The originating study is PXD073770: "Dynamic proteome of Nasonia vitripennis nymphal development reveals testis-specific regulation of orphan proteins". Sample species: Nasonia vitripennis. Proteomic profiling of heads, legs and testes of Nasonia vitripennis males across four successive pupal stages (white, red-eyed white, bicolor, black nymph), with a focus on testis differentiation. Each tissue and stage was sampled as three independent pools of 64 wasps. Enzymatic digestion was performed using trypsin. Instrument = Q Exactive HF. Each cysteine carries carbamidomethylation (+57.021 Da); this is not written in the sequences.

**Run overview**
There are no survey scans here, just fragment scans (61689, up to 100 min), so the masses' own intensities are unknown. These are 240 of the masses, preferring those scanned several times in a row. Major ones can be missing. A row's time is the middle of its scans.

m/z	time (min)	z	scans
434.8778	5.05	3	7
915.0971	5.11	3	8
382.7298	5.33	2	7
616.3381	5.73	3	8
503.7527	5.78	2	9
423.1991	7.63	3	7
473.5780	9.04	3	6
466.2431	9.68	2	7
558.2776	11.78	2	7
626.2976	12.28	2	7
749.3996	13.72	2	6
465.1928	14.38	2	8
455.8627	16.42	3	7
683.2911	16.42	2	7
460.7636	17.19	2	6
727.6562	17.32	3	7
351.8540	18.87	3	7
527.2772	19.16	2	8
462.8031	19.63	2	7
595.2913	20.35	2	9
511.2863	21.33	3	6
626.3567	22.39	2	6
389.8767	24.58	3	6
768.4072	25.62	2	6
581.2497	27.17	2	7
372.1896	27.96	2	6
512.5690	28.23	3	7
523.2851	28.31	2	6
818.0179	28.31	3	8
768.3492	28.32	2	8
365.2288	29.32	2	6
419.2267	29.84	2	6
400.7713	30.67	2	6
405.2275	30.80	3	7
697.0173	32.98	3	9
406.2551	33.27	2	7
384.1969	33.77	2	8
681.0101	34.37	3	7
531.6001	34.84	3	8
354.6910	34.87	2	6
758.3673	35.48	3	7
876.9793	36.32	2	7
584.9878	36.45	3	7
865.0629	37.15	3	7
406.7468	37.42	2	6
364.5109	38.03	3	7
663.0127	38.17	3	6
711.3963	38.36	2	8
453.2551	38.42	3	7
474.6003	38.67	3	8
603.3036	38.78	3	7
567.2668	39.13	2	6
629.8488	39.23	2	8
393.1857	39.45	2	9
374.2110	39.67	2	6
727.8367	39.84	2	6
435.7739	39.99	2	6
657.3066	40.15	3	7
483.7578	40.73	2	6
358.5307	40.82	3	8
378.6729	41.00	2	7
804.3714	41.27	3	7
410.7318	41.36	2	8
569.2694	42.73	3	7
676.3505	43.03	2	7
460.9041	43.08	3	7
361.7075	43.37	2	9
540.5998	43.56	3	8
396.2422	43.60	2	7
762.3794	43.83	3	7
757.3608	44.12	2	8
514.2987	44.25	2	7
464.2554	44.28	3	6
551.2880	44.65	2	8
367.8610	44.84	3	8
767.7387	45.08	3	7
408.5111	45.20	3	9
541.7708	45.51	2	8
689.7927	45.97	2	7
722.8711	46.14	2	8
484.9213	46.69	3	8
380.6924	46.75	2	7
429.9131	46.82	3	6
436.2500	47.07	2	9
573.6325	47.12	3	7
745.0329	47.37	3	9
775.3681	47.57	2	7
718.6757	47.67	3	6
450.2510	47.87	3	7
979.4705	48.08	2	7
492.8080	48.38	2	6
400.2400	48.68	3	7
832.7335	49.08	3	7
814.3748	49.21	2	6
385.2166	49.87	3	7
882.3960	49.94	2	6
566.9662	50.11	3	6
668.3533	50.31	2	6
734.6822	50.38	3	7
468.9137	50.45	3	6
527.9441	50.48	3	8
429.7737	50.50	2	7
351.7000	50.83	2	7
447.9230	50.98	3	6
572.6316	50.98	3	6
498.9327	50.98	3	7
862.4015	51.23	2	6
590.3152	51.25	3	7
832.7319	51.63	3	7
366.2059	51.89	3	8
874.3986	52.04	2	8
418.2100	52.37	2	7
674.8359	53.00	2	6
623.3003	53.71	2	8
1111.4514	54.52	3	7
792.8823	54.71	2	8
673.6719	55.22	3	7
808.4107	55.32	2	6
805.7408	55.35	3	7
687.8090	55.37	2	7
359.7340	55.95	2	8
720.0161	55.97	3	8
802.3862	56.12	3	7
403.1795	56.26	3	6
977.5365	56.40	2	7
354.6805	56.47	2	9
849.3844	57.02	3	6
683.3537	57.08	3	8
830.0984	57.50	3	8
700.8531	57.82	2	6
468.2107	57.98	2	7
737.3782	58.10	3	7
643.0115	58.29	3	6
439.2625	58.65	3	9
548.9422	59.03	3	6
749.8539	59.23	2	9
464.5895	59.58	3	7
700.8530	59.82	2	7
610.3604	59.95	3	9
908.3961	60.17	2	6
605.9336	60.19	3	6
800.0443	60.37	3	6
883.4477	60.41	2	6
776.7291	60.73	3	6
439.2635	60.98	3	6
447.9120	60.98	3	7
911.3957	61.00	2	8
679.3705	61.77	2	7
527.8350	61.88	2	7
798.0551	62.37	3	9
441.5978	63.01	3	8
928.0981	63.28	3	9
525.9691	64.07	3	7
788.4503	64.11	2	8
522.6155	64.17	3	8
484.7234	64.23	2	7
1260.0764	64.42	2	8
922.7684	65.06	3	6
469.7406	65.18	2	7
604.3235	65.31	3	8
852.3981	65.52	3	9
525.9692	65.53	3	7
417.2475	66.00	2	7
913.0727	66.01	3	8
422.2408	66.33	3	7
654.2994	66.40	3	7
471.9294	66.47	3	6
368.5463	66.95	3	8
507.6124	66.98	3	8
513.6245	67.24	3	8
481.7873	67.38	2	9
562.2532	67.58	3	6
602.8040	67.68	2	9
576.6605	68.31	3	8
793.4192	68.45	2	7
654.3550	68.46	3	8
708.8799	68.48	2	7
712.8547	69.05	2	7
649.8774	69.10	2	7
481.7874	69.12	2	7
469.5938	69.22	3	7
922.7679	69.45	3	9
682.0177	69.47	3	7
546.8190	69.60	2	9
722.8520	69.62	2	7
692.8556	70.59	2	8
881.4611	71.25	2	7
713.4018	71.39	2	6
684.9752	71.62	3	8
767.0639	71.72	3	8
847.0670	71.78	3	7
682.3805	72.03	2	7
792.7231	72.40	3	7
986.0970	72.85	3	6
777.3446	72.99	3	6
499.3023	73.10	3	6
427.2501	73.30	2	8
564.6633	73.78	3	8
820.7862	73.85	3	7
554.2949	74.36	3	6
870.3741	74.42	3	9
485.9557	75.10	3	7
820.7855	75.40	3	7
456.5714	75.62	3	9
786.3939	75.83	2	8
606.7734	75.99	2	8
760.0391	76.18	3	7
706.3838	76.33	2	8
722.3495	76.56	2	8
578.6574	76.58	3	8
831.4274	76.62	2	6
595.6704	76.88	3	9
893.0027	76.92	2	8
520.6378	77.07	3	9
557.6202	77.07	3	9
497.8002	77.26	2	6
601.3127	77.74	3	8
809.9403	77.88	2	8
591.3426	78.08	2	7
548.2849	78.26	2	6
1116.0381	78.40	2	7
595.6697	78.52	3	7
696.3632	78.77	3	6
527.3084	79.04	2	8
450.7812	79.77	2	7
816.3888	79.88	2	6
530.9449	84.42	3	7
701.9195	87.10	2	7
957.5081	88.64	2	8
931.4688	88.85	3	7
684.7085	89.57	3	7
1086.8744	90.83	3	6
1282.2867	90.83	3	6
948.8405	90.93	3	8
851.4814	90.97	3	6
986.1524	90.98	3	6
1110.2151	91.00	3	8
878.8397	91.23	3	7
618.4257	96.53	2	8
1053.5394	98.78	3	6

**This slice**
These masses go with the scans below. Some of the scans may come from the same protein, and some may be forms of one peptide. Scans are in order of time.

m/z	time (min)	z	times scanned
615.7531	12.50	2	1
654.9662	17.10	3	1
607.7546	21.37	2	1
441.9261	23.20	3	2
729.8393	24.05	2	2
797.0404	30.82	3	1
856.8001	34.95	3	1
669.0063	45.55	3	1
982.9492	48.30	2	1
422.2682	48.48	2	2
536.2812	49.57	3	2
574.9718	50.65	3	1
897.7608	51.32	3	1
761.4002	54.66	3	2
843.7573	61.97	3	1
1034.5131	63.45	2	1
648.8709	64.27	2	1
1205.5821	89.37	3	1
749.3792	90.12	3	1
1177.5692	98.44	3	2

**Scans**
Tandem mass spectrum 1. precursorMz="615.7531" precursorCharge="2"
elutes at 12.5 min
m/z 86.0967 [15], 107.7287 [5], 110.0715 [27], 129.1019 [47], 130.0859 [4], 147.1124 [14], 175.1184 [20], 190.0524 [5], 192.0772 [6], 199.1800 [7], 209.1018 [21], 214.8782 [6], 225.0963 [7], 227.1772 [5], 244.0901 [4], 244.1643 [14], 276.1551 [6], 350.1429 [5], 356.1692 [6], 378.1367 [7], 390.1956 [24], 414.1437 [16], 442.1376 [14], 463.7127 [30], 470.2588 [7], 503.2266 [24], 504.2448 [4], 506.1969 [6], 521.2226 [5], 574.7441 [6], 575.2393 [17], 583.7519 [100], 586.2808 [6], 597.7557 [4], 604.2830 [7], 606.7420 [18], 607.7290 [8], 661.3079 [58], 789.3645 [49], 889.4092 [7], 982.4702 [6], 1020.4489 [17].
Potential peptides:
#1 (+42.01)-M(+15.99)DHQGTPCAR (confidence 99%)
From: PDZ domain-containing protein (100123724, A0A7M7G8R3)
Fragment ions:
110.07 H immonium
175.12 y1
190.05 b1
378.14 b3-CH4SO
414.14 a3
442.14 b3
463.71 y8++
506.20 b4-CH4SO
521.22 y9++
583.75 precursor-CH4SO++
586.28 y5-H2O
604.28 y5
606.74 precursor-H2O++
661.31 y6
789.36 y7

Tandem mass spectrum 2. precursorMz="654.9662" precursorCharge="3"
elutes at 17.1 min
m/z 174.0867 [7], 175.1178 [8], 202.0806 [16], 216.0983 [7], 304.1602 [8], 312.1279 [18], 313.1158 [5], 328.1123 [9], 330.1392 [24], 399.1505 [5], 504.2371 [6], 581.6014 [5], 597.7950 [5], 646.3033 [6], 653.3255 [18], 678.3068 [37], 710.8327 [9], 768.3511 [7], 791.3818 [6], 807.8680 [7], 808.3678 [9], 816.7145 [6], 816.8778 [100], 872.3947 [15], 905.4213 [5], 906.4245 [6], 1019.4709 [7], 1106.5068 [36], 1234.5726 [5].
Potential peptides:
#1 NSQPDDAKSNGGLSSAEER with an M+1 precursor (confidence 99%)
From: Groucho/TLE N-terminal Q-rich domain-containing protein (A0A7M7G2N1)
Fragment ions:
174.09 a2
175.12 y1
202.08 b2
216.10 internal SQ
304.16 y2
312.13 b3-H2O
313.12 b3-NH3
328.11 internal PDD
330.14 b3
399.15 internal PDDA
504.24 y4
653.33 y13++
678.31 y6
710.83 y14++
768.35 y15++
791.38 y7
807.87 y16-H2O++
808.37 y16-NH3++
816.88 y16++
872.39 y17-NH3++
905.42 y9
906.42 y9 iso1
1019.47 y10
1106.51 y11

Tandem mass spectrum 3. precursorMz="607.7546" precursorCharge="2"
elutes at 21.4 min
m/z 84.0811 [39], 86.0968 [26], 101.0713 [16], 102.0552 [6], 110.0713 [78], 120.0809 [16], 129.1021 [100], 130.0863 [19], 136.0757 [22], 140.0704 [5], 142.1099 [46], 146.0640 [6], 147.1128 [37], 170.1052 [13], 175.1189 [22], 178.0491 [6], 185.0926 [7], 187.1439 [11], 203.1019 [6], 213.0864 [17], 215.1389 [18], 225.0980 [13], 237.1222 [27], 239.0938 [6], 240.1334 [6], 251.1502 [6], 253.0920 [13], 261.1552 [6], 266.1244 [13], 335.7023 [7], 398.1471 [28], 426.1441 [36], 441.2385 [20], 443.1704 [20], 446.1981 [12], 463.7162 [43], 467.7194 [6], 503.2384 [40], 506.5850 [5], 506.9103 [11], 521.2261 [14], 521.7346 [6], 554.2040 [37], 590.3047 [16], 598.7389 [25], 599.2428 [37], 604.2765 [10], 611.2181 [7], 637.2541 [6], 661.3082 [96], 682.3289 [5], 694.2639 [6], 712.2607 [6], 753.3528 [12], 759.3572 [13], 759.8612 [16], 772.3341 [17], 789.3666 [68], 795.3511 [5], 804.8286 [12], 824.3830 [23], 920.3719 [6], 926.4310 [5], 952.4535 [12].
Against scan 1, this peptide measures about 16.00 Da lighter. The peaks in common include scan 1's y1, y6, y7, y8++ and y9++. Moved by the same mass: that scan's b3 to 426.14.
Potential peptides:
#1 (+42.01)-MDHQGTPCAR (confidence 99%)
From: PDZ domain-containing protein (100123724, A0A7M7G8R3)
Fragment ions:
101.07 Q immonium
110.07 H immonium
146.06 a1
175.12 y1
225.10 internal DH-CO
253.09 internal DH
266.12 internal HQ
398.15 a3
426.14 b3
463.72 y8++
503.24 y4
521.23 y9++
554.20 b4
599.24 precursor-NH3++
611.22 b5
661.31 y6
694.26 b6-H2O
712.26 b6
772.33 y7-NH3
789.37 y7
926.43 y8

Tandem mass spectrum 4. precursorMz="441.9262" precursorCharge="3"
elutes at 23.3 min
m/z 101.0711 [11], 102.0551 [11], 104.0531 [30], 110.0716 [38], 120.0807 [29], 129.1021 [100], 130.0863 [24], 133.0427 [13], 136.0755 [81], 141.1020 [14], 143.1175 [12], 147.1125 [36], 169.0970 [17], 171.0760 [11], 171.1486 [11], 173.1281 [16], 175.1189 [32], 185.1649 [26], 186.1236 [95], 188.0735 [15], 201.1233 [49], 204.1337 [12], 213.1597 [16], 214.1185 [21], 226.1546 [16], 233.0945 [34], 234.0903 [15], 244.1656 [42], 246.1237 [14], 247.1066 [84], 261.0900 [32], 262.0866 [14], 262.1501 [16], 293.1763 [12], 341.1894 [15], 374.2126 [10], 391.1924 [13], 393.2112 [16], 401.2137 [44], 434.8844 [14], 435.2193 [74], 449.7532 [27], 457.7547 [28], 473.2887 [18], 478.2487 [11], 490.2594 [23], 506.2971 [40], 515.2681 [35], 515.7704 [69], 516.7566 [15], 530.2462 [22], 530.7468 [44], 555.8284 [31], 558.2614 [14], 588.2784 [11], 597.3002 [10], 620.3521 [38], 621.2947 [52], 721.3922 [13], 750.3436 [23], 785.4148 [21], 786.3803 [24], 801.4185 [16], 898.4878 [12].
Potential peptides:
#1 NVVLLGHLHHGK (confidence 99%)
From: Tr-type G domain-containing protein (A0A7M7Q893)
Fragment ions:
110.07 H immonium
129.10 y1-H2O
130.09 y1-NH3
147.11 y1
186.12 a2
204.13 y2
214.12 b2
341.19 y3
393.21 y7++
449.75 y8++
478.25 y4
506.30 y9++
555.83 y10++
785.41 y7

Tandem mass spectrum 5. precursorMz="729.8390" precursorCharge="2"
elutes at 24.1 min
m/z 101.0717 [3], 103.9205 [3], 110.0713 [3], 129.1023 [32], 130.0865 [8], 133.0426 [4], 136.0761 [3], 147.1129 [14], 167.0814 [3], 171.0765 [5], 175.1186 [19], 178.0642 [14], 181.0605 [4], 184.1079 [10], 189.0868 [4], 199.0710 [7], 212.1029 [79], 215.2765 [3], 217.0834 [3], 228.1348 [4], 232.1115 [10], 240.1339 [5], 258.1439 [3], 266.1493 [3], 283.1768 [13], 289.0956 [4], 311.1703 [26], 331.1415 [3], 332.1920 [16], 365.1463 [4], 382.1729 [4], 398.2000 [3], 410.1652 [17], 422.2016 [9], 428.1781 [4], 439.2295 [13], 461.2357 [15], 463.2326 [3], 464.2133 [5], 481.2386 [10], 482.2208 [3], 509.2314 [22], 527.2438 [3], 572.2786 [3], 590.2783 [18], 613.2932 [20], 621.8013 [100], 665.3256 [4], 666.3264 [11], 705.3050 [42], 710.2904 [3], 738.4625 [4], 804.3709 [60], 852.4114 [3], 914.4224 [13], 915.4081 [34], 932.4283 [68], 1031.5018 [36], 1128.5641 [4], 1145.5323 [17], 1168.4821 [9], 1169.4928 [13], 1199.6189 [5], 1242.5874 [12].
Potential peptides:
#1 ESPNVQVDEEGQK (confidence 99%)
From: HTH La-type RNA-binding domain-containing protein (A0A7M7R1T2)
Fragment ions:
101.07 Q immonium
129.10 y1-H2O
130.09 y1-NH3
147.11 y1
184.11 internal PN-CO
189.09 a2
199.07 b2-H2O
212.10 internal PN
217.08 b2
228.13 internal VQ
258.14 y2-NH3
311.17 internal PNV
332.19 y3
398.20 internal SPNV
410.17 b4-H2O
428.18 b4
439.23 internal PNVQ
461.24 y4
509.23 b5-H2O
527.24 b5
590.28 y5
613.29 y11-NH3++
621.80 y11++
665.33 y12++
705.31 y6
804.37 y7
914.42 y8-H2O
915.41 y8-NH3
932.43 y8
1031.50 y9
1145.53 y10
1242.59 y11

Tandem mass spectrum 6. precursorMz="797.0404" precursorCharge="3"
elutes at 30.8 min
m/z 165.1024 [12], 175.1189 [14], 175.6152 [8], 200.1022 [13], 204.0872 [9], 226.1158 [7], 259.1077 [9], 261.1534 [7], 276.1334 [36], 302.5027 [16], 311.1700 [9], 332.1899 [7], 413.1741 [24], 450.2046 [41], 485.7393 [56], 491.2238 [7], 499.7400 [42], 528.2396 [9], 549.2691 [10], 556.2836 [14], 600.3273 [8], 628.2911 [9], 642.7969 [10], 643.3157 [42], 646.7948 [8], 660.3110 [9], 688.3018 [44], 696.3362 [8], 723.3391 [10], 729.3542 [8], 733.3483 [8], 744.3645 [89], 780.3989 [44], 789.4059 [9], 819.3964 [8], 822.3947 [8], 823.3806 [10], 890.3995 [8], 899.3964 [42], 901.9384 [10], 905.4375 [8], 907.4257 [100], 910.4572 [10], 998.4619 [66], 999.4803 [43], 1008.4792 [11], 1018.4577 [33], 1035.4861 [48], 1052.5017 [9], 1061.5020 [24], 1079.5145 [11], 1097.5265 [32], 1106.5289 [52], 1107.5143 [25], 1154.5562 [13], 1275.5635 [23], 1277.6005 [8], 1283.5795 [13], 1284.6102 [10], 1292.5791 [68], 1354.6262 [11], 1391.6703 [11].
Potential peptides:
#1 FQSSHTPNVVGEAQYTSSHANK (confidence 99%)
From: HTH La-type RNA-binding domain-containing protein (A0A7M7R1T2)
Fragment ions:
200.10 internal AQ
259.11 b2-NH3
261.15 y2
276.13 b2
311.17 internal PNV
332.19 y3
413.17 internal SSHT
450.20 b4
491.22 b9-NH3++
499.74 b9++
549.27 b10++
556.28 y5
643.32 y6
646.79 y12++
660.31 a6
688.30 b6
696.34 y13++
733.35 b14-NH3++
744.36 y7
823.38 b15++
890.40 y8-NH3
899.40 b8
901.94 y17++
907.43 y8
998.46 b9
1018.46 y9-NH3
1035.49 y9
1079.51 b10-H2O
1097.53 b10
1106.53 y10
1154.56 b11
1275.56 y12-NH3
1283.58 b12
1292.58 y12
1354.63 b13
1391.67 y13

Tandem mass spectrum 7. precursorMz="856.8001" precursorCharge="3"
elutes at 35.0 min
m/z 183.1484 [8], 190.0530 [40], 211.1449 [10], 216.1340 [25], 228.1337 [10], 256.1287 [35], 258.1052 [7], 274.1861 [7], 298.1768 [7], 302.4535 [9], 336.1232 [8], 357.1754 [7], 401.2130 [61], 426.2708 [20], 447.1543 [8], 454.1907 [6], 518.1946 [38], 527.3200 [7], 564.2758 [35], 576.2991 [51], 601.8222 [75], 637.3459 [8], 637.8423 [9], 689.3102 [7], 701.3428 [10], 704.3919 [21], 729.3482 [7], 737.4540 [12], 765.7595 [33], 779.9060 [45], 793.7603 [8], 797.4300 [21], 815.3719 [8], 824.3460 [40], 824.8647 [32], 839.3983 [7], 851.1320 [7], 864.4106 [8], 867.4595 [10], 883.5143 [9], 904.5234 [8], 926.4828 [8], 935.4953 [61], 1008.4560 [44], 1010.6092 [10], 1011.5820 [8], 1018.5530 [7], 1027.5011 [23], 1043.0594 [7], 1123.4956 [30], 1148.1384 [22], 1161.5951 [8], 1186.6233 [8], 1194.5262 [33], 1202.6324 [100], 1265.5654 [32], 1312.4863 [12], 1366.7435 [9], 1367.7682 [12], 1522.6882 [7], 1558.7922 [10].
Potential peptides:
#1 ATTPISKPLTPTSAPSNSLKPSASSK (confidence 90%)
From: Groucho/TLE N-terminal Q-rich domain-containing protein (A0A7M7G2N1)
Fragment ions:
183.15 internal PI-CO
211.14 internal PI
216.13 y2-H2O
256.13 b3-H2O
298.18 internal PIS
357.18 internal PTSA
426.27 internal PISK
576.30 y6
601.82 y12++
637.35 y13++
637.84 y13++ iso1
704.39 y7
765.76 y23+++
779.91 y16++
851.13 precursor-NH3+++
867.46 b18-H2O++
904.52 y9
926.48 y19-H2O++
935.50 y19++
1018.55 y10
1043.06 y21++
1148.14 y23++
1202.63 y12
1366.74 b14
1558.79 y16

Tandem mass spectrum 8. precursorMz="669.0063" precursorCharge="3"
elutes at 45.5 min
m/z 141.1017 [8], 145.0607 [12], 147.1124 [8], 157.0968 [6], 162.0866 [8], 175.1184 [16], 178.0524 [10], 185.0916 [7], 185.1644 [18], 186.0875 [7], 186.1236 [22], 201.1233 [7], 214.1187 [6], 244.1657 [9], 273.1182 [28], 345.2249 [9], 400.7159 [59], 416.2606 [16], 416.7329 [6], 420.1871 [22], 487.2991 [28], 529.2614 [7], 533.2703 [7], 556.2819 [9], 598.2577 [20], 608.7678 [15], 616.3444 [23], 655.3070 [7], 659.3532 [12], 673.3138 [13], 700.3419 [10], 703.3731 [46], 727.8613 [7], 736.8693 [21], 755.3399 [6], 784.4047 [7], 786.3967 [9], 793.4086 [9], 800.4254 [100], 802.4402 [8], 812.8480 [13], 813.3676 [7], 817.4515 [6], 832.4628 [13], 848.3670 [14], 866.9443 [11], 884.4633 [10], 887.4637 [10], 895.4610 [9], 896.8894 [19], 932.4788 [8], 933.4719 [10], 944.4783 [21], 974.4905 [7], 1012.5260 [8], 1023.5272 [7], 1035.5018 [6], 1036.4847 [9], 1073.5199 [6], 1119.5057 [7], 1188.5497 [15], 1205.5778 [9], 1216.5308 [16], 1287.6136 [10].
Potential peptides:
#1 SGQFIGKVDEGSPSEAAGLR (confidence 99%)
From: PDZ domain-containing protein (100123724, A0A7M7G8R3)
Fragment ions:
145.06 b2
157.10 internal SP-CO
175.12 y1
185.09 internal SP
186.09 internal GQ
186.12 internal GK
273.12 b3
345.22 y3
400.72 y8++
416.26 y4
420.19 b4
487.30 y5
533.27 b5
616.34 y6
703.37 y7
727.86 y15-H2O++
736.87 y15++
784.40 y16-H2O++
793.41 y16++
800.43 y8
817.45 b8
866.94 y17++
887.46 y9
932.48 b9
944.48 y10
1073.52 y11
1188.55 y12
1205.58 b12
1287.61 y13

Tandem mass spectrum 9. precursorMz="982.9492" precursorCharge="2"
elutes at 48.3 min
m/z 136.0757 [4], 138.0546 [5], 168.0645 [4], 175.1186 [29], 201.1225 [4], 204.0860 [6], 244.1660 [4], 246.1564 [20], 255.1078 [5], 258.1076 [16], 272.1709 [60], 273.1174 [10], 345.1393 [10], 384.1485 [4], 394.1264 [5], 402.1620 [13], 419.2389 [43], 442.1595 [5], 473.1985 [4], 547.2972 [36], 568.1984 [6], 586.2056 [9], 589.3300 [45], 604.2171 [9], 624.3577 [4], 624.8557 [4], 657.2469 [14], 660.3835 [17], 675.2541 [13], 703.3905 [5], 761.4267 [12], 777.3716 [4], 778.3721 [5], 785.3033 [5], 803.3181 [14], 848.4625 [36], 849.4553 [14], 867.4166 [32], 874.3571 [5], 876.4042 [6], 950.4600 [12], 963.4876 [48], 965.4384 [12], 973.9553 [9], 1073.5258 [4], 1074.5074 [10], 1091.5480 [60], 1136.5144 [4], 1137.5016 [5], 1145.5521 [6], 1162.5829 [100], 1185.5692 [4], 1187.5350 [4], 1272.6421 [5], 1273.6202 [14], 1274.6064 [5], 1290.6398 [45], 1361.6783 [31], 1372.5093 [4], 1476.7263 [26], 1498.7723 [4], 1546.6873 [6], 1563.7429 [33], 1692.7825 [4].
Potential peptides:
#1 GSQESDAQAQDSTIQFPR (confidence 99%)
From: HTH La-type RNA-binding domain-containing protein (A0A7M7R1T2)
Fragment ions:
175.12 y1
255.11 b3-H2O
258.11 internal QE
272.17 y2
273.12 b3
345.14 internal SQE
384.15 b4-H2O
402.16 b4
419.24 y3
547.30 y4
586.21 b6-H2O
604.22 b6
657.25 b7-H2O
660.38 y5
675.25 b7
761.43 y6
785.30 b8-H2O
803.32 b8
848.46 y7
874.36 b9
963.49 y8
973.96 precursor-H2O++
1073.53 y9-H2O
1074.51 y9-NH3
1091.55 y9
1145.55 y10-NH3
1162.58 y10
1272.64 y11-H2O
1273.62 y11-NH3
1290.64 y11
1361.68 y12
1563.74 y14
1692.78 y15

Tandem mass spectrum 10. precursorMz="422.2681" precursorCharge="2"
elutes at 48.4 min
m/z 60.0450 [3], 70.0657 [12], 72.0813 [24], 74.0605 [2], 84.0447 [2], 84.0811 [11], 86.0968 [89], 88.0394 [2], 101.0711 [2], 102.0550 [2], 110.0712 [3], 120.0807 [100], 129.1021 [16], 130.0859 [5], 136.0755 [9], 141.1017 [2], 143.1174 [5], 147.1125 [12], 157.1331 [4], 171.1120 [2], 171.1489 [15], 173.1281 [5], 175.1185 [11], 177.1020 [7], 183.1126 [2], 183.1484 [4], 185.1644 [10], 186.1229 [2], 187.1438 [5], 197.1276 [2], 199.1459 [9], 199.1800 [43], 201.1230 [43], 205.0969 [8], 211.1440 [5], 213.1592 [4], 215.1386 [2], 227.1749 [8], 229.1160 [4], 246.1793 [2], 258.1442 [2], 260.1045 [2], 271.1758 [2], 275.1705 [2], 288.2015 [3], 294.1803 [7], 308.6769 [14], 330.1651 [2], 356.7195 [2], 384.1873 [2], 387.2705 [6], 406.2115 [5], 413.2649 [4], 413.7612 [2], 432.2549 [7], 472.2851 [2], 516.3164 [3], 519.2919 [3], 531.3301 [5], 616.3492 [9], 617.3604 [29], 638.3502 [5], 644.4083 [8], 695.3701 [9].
Potential peptides:
#1 LITEVLR (confidence 99%)
From: HTH La-type RNA-binding domain-containing protein (A0A7M7R1T2)
Fragment ions:
72.08 V immonium
74.06 T immonium
84.04 E-H2O immonium
86.10 L/I immonium
102.06 E immonium
175.12 y1
199.18 a2
227.17 b2
271.18 y2-NH3
288.20 y2
330.17 internal TEV
356.72 y6-H2O++
387.27 y3
413.26 precursor-H2O++
516.32 y4
617.36 y5

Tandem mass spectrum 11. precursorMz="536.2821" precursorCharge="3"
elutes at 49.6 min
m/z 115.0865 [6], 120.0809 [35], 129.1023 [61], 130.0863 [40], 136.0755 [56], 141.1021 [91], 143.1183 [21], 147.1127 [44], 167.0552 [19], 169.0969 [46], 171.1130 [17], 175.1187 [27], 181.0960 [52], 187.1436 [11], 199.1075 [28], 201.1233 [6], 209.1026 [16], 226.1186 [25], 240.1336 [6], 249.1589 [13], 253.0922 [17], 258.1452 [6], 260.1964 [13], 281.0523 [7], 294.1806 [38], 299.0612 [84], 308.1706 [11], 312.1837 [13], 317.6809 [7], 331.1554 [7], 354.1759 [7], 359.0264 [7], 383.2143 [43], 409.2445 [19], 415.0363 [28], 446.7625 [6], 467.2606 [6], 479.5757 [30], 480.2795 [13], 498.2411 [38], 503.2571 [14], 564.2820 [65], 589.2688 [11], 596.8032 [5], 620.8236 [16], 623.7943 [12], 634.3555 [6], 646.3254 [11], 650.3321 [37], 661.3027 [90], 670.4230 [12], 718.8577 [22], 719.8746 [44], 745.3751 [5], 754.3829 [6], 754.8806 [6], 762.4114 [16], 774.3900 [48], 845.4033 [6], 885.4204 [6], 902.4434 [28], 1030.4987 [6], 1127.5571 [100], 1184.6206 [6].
Potential peptides:
#1 APPTLPQQLYDAHR (confidence 99%)
From: Groucho/TLE N-terminal Q-rich domain-containing protein (A0A7M7G2N1)
Fragment ions:
136.08 Y immonium
141.10 a2
169.10 b2
171.11 internal PT-CO
175.12 y1
181.10 internal PT-H2O
199.11 internal PT
209.10 internal AH
226.12 internal PQ
331.16 y5++
354.18 internal PQQ
383.21 y3
409.24 internal PPTL
467.26 internal LPQQ
480.28 b5
498.24 y4
564.28 y9++
620.82 y10++
634.36 internal PPTLPQ
661.30 y5
719.87 y12++
774.39 y6
885.42 y7-NH3
902.44 y7
1030.50 y8
1127.56 y9

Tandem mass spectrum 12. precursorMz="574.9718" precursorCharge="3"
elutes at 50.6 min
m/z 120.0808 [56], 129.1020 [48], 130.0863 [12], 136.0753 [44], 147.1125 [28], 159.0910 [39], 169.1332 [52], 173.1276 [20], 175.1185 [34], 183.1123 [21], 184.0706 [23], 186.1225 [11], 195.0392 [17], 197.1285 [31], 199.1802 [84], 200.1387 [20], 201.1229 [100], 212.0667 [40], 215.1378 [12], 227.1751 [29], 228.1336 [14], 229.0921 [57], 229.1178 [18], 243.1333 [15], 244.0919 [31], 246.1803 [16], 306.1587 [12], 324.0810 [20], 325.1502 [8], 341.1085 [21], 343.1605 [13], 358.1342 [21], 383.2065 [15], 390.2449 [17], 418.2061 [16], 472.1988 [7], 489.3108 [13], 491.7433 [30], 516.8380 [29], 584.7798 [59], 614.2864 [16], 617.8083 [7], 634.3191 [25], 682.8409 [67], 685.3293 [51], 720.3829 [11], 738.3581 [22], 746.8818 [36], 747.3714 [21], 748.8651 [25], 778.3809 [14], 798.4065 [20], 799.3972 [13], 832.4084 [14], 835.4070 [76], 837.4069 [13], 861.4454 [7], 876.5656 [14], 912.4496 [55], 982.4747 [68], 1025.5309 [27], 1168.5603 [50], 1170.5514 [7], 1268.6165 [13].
Potential peptides:
#1 IIEVNEINIANESHK (confidence 99%)
From: PDZ domain-containing protein (100123724, A0A7M7G8R3)
Fragment ions:
129.10 y1-H2O
130.09 y1-NH3
147.11 y1
199.18 a2
227.18 b2
343.16 y6++
472.20 internal EVNE
614.29 y5
685.33 y6
748.87 y13++
798.41 y7
912.45 y8
1025.53 y9
1268.62 y11
Probably co-isolated: NNEPVWFGCEVSKR/3 at m/z 574.61, with y1 175.12, b2 229.09, b3 358.13, y3 390.24, y4 489.31, y6 778.38, y7 835.41, y8 982.47

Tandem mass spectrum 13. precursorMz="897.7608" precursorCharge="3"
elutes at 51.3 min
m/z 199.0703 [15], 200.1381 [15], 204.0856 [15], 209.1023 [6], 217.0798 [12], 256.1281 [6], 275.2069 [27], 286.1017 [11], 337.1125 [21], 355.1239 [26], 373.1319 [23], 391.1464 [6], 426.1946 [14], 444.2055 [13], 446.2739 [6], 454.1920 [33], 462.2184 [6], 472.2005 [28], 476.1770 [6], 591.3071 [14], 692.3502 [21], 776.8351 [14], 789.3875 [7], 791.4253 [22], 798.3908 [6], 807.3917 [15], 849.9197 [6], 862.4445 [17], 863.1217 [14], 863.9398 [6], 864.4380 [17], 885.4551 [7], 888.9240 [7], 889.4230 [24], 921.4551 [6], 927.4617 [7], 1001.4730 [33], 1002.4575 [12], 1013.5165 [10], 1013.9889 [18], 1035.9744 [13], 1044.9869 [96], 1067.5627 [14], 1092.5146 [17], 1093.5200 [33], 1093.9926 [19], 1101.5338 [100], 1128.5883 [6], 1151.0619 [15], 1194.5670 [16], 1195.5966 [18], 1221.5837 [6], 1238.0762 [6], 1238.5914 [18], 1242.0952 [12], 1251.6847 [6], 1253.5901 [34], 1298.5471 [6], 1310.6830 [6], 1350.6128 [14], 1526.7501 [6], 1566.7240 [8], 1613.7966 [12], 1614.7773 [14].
Potential peptides:
#1 ESSSVLSCDISTDDKYIVTGSGDKK (confidence 99%)
From: a variant or close relative of Groucho/TLE N-terminal Q-rich domain-containing protein (A0A7M7G2N1)
Fragment ions:
199.07 b2-H2O
217.08 b2
275.21 y2
286.10 b3-H2O
373.13 b4-H2O
391.15 b4
472.20 b5-H2O
476.18 internal LSCD
591.31 y6
692.35 y7
791.43 y8
798.39 y15-H2O++
807.39 y15++
863.94 y16++
921.46 y17++
1001.47 y18++
1035.97 y19-H2O++
1044.99 y19++
1067.56 y10
1092.51 y20-H2O++
1101.53 y20++
1151.06 y21++
1194.57 y22++
1238.08 y23++
1310.68 y12
1526.75 y14
1613.80 y15

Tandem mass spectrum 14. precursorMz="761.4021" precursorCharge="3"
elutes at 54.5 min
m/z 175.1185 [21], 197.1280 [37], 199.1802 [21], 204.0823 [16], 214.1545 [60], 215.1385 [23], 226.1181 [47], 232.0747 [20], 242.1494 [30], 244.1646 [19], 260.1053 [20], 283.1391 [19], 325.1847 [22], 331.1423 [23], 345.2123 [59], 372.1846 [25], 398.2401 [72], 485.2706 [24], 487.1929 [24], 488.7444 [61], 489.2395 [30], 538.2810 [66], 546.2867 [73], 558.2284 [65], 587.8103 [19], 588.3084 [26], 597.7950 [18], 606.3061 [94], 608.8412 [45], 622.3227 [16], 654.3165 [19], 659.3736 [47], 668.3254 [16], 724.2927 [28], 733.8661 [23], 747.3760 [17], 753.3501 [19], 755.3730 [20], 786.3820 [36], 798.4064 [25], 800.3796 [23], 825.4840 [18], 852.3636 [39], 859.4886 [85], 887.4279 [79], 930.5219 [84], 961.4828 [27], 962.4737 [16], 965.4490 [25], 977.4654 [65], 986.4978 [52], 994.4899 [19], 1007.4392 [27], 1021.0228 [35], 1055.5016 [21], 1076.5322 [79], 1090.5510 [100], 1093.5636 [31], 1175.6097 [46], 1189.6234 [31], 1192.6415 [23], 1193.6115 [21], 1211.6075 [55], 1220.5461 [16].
Potential peptides:
#1 QINTLTHGEVVCAVTISNPTK (confidence 90%)
From: Groucho/TLE N-terminal Q-rich domain-containing protein (A0A7M7G2N1)
Fragment ions:
197.13 internal TL-H2O
214.15 a2
215.14 internal TL
232.07 internal CA
242.15 b2
260.11 internal VC
331.14 internal VCA
345.21 y3
488.74 b9-H2O++
489.24 b9-NH3++
538.28 b10-H2O++
546.29 y5
587.81 b11-H2O++
588.31 b11-NH3++
659.37 y6
668.33 b12-NH3++
859.49 y8
930.52 y9
977.47 b9-NH3
994.49 b9
1021.02 y19++
1076.53 b10-NH3
1090.55 y10
1093.56 b10
1175.61 b11-NH3
1189.62 y11
1192.64 b11

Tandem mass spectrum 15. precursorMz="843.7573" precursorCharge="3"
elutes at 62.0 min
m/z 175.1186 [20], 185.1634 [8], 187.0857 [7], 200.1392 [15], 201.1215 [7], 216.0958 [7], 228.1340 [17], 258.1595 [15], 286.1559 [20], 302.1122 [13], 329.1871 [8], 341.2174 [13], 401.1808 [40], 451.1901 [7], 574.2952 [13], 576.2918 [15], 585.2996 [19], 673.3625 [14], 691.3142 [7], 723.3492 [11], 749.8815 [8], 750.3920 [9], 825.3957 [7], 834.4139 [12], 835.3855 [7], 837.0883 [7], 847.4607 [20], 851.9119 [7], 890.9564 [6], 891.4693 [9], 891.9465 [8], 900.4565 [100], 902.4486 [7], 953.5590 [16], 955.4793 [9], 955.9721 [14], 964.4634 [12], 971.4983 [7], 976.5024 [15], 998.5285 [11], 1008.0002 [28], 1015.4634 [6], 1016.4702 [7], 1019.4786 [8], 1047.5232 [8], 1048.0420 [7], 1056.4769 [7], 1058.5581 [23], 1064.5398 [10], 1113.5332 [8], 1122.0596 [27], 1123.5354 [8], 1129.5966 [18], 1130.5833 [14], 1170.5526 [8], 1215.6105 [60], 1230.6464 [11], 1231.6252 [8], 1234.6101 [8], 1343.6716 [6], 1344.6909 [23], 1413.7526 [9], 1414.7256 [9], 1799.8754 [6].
Potential peptides:
#1 VWDISQPGGSSAKPVSQLDCLQR with an M+1 precursor (confidence 99%)
From: Groucho/TLE N-terminal Q-rich domain-containing protein (A0A7M7G2N1)
Fragment ions:
175.12 y1
200.14 internal AK
201.12 internal IS
216.10 internal SQ
258.16 a2
286.16 b2
302.11 internal WD
401.18 b3
576.29 y4
691.31 y5
891.95 y17-NH3++
900.46 y17++
955.48 y18-H2O++
955.97 y18-NH3++
1008.00 y19++
1019.48 y8
1064.54 y20++
1113.53 b21++
1122.06 y21++
1215.61 y10
1414.73 y12
1799.88 y17

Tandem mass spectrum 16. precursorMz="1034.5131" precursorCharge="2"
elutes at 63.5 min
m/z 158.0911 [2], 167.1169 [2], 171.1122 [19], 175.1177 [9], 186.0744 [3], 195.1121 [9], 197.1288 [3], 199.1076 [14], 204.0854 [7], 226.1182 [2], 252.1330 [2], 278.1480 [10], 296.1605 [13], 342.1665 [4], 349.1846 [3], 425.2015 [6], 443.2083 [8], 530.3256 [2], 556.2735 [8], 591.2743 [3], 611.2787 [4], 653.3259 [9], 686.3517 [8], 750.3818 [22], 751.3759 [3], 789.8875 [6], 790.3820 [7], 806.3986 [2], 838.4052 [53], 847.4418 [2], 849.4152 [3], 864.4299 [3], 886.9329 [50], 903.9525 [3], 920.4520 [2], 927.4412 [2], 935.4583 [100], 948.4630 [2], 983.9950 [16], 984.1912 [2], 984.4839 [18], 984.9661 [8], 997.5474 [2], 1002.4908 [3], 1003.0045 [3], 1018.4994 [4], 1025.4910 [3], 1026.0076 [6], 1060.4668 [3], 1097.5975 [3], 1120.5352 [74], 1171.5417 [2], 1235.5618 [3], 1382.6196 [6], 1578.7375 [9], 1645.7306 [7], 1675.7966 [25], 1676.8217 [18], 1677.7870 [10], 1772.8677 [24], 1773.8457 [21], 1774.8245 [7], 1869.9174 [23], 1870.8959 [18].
Potential peptides:
#1 TPPPPPVFDPSSYPTGQQR (confidence 99%)
From: HTH La-type RNA-binding domain-containing protein (A0A7M7R1T2)
Fragment ions:
158.09 y1-NH3
167.12 internal PP-CO
171.11 a2
175.12 y1
195.11 internal PP
197.13 internal PV
199.11 b2
278.15 b3-H2O
296.16 b3
556.27 internal PPVFD
653.33 internal PPPVFD
686.35 y6
789.89 y14++
790.38 y14++ iso1
838.41 y15++
849.42 y7
886.93 y16++
935.46 y17++
984.00 y18++
1025.49 precursor-H2O++
1026.01 precursor-NH3++
1120.54 y10
1235.56 y11
1382.62 y12
1578.74 y14
1675.80 y15
1772.87 y16
1869.92 y17

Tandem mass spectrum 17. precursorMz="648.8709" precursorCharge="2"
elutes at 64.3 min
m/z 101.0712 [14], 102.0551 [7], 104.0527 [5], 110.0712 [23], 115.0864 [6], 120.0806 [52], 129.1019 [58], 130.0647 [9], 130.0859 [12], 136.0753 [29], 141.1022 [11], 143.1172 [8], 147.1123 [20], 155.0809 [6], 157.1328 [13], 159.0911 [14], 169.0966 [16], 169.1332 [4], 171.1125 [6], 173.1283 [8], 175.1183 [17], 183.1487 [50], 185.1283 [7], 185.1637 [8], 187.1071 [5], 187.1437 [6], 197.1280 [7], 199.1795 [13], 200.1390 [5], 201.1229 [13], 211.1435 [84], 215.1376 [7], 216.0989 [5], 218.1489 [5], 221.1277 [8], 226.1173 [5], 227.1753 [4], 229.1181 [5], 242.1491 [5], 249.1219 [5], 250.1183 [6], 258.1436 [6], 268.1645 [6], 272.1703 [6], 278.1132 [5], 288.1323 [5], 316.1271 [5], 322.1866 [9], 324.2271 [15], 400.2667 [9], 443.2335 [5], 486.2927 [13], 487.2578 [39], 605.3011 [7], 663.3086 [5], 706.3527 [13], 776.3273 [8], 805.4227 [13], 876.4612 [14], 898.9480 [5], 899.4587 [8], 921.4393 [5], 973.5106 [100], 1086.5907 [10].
Potential peptides:
#1 LPIPAVTNVGGMK (confidence 99%)
From: HTH La-type RNA-binding domain-containing protein (A0A7M7R1T2)
Fragment ions:
104.05 M immonium
129.10 y1-H2O
130.09 y1-NH3
141.10 internal PA-CO
143.12 internal AV-CO
147.11 y1
169.10 internal PA
171.11 internal AV
173.13 internal VT-CO
183.15 a2
201.12 internal VT
211.14 b2
216.10 internal TN
268.16 internal PAV
324.23 b3
487.26 y10++
605.30 y6
706.35 y7
805.42 y8
876.46 y9
973.51 y10
1086.59 y11

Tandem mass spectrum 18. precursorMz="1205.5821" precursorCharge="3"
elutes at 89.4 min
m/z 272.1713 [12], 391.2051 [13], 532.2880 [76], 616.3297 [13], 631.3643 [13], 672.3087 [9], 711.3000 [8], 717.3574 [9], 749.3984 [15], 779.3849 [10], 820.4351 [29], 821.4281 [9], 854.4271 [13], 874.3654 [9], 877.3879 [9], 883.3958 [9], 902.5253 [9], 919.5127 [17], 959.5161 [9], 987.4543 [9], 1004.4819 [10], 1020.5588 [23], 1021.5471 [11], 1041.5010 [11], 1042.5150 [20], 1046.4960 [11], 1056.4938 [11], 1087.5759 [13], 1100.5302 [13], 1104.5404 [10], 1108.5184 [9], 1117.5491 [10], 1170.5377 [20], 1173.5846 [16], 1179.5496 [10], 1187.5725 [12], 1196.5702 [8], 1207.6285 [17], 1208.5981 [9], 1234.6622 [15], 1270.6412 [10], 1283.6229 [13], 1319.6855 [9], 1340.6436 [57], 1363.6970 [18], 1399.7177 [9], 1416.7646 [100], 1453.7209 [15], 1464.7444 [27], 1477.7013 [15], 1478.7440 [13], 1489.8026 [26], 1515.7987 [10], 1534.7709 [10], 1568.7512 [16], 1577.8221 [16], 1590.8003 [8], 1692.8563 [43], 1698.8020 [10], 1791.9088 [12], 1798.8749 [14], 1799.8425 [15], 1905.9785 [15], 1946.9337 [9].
Potential peptides:
#1 EN(+0.98)LANDAYLLSQMDNDQYVPIWTVANFNQVK (confidence 25%)
#2 ENLAN(+0.98)DAYLLSQMDNDQYVPIWTVANFNQVK (confidence 20%)
#3 ENLANDAYLLSQMDNDQYVPIWTVANFNQVK with an M+1 precursor (confidence 15%)
From: HTH La-type RNA-binding domain-containing protein (A0A7M7R1T2), if the peptide is right
Fragment ions for the leading candidate:
711.30 b7-H2O
749.40 y6
820.44 y7
874.37 b8-H2O
919.51 y8
987.45 b9-H2O
1020.56 y9
1100.53 b10-H2O
1187.57 b11-H2O
1196.57 y20-H2O++
1319.69 y11
1399.72 y12-NH3
1416.76 y12

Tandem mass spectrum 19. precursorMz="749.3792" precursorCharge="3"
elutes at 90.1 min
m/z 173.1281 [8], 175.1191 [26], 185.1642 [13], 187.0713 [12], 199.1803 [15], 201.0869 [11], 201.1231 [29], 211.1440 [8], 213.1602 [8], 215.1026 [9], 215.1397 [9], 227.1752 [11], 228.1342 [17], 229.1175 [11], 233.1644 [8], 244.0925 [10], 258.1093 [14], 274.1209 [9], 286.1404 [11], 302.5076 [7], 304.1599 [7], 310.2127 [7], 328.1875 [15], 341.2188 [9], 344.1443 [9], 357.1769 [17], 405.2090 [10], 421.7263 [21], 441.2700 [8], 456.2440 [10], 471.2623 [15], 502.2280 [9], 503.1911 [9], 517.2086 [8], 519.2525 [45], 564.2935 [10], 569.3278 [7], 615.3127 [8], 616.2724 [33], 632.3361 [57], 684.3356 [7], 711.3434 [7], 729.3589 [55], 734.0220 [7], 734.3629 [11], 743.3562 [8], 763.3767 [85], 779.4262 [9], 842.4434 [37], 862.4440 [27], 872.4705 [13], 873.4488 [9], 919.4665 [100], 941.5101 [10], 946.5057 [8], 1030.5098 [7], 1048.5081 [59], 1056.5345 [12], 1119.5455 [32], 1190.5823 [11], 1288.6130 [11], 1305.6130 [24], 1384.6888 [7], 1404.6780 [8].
Potential peptides:
#1 LCDGAVLLVDAAEGVMLNTER (confidence 99%)
From: Tr-type G domain-containing protein (A0A7M7Q893)
Fragment ions:
175.12 y1
185.16 internal VL-CO
187.07 internal DA
199.18 internal LL-CO
201.09 internal AE
213.16 internal VL
215.10 internal VD
227.18 internal LL
228.13 internal LN
244.09 internal DGA
258.11 internal DAA
274.12 b2
286.14 internal VDA
304.16 y2
328.19 internal LVD
341.22 internal GAVL
357.18 internal VDAA
405.21 y3
441.27 internal LLVD
502.23 y4-NH3
517.21 b5
519.25 y4
615.31 y5-NH3
616.27 b6
632.34 y5
711.34 b7-H2O
729.36 b7
763.38 y6
842.44 b8
862.44 y7
919.47 y8
941.51 b9
1048.51 y9
1056.53 b10
1119.55 y10
1190.58 y11
1305.61 y12
1384.69 b14
1404.68 y13

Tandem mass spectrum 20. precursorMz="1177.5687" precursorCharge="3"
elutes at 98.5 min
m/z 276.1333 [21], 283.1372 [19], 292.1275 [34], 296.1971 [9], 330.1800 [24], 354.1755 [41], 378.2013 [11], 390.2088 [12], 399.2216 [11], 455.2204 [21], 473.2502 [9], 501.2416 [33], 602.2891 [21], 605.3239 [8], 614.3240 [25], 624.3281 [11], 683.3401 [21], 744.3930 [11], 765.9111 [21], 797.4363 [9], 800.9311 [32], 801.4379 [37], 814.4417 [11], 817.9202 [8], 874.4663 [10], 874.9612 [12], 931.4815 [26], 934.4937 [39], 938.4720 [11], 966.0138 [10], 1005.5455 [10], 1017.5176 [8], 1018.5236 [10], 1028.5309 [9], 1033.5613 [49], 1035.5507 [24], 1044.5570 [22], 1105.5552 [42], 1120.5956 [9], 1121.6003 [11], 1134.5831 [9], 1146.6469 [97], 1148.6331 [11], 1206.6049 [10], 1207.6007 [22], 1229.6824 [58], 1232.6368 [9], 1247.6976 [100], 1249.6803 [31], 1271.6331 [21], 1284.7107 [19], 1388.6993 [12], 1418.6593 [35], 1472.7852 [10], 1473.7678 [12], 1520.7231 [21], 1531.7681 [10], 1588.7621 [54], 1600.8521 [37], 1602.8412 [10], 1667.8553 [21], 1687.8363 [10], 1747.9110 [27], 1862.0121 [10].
Potential peptides: no reliable match

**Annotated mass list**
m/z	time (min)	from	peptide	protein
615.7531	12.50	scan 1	(+42.01)-M(+15.99)DHQGTPCAR	PDZ domain-containing protein (A0A7M7G8R3)
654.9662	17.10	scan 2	NSQPDDAKSNGGLSSAEER with an M+1 precursor	Groucho/TLE N-terminal Q-rich domain-containing protein (A0A7M7G2N1)
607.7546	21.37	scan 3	(+42.01)-MDHQGTPCAR	PDZ domain-containing protein (A0A7M7G8R3)
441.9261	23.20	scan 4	NVVLLGHLHHGK	Tr-type G domain-containing protein (A0A7M7Q893)
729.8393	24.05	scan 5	ESPNVQVDEEGQK	HTH La-type RNA-binding domain-containing protein (A0A7M7R1T2)
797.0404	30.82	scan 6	FQSSHTPNVVGEAQYTSSHANK	HTH La-type RNA-binding domain-containing protein (A0A7M7R1T2)
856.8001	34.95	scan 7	ATTPISKPLTPTSAPSNSLKPSASSK	Groucho/TLE N-terminal Q-rich domain-containing protein (A0A7M7G2N1)
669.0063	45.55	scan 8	SGQFIGKVDEGSPSEAAGLR	PDZ domain-containing protein (A0A7M7G8R3)
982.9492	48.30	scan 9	GSQESDAQAQDSTIQFPR	HTH La-type RNA-binding domain-containing protein (A0A7M7R1T2)
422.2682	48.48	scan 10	LITEVLR	HTH La-type RNA-binding domain-containing protein (A0A7M7R1T2)
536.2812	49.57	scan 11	APPTLPQQLYDAHR	Groucho/TLE N-terminal Q-rich domain-containing protein (A0A7M7G2N1)
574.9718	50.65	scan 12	IIEVNEINIANESHK	PDZ domain-containing protein (A0A7M7G8R3)
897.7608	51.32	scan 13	ESSSVLSCDISTDDKYIVTGSGDKK	a variant or close relative of Groucho/TLE N-terminal Q-rich domain-containing protein (A0A7M7G2N1)
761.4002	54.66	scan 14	QINTLTHGEVVCAVTISNPTK	Groucho/TLE N-terminal Q-rich domain-containing protein (A0A7M7G2N1)
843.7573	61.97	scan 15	VWDISQPGGSSAKPVSQLDCLQR with an M+1 precursor	Groucho/TLE N-terminal Q-rich domain-containing protein (A0A7M7G2N1)
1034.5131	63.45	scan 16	TPPPPPVFDPSSYPTGQQR	HTH La-type RNA-binding domain-containing protein (A0A7M7R1T2)
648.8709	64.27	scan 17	LPIPAVTNVGGMK	HTH La-type RNA-binding domain-containing protein (A0A7M7R1T2)
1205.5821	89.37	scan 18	EN(+0.98)LANDAYLLSQMDNDQYVPIWTVANFNQVK (only a guess)	HTH La-type RNA-binding domain-containing protein (A0A7M7R1T2), if the peptide is right
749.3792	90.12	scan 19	LCDGAVLLVDAAEGVMLNTER	Tr-type G domain-containing protein (A0A7M7Q893)
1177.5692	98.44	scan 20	unlabelled	-

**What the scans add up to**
- Scans 1, 3, 8 and 12: 3 peptides of PDZ domain-containing protein (100123724, A0A7M7G8R3). These scans cover residues 1-10, 34-53 and 58-72 of its 243 residues.
- Scans 2, 7, 11, 13, 14 and 15: 6 peptides of Groucho/TLE N-terminal Q-rich domain-containing protein (A0A7M7G2N1) or of its close relatives.
- Scans 4 and 19: 2 peptides of Tr-type G domain-containing protein (A0A7M7Q893). These scans cover residues 136-147 and 227-247 of its 980 residues.
- Scans 5, 6, 9, 10, 16 and 17: 6 peptides of HTH La-type RNA-binding domain-containing protein (A0A7M7R1T2). These scans cover residues 154-173, 261-273, 278-296 and 451-490 of its 832 residues. Scan 18 may belong here too.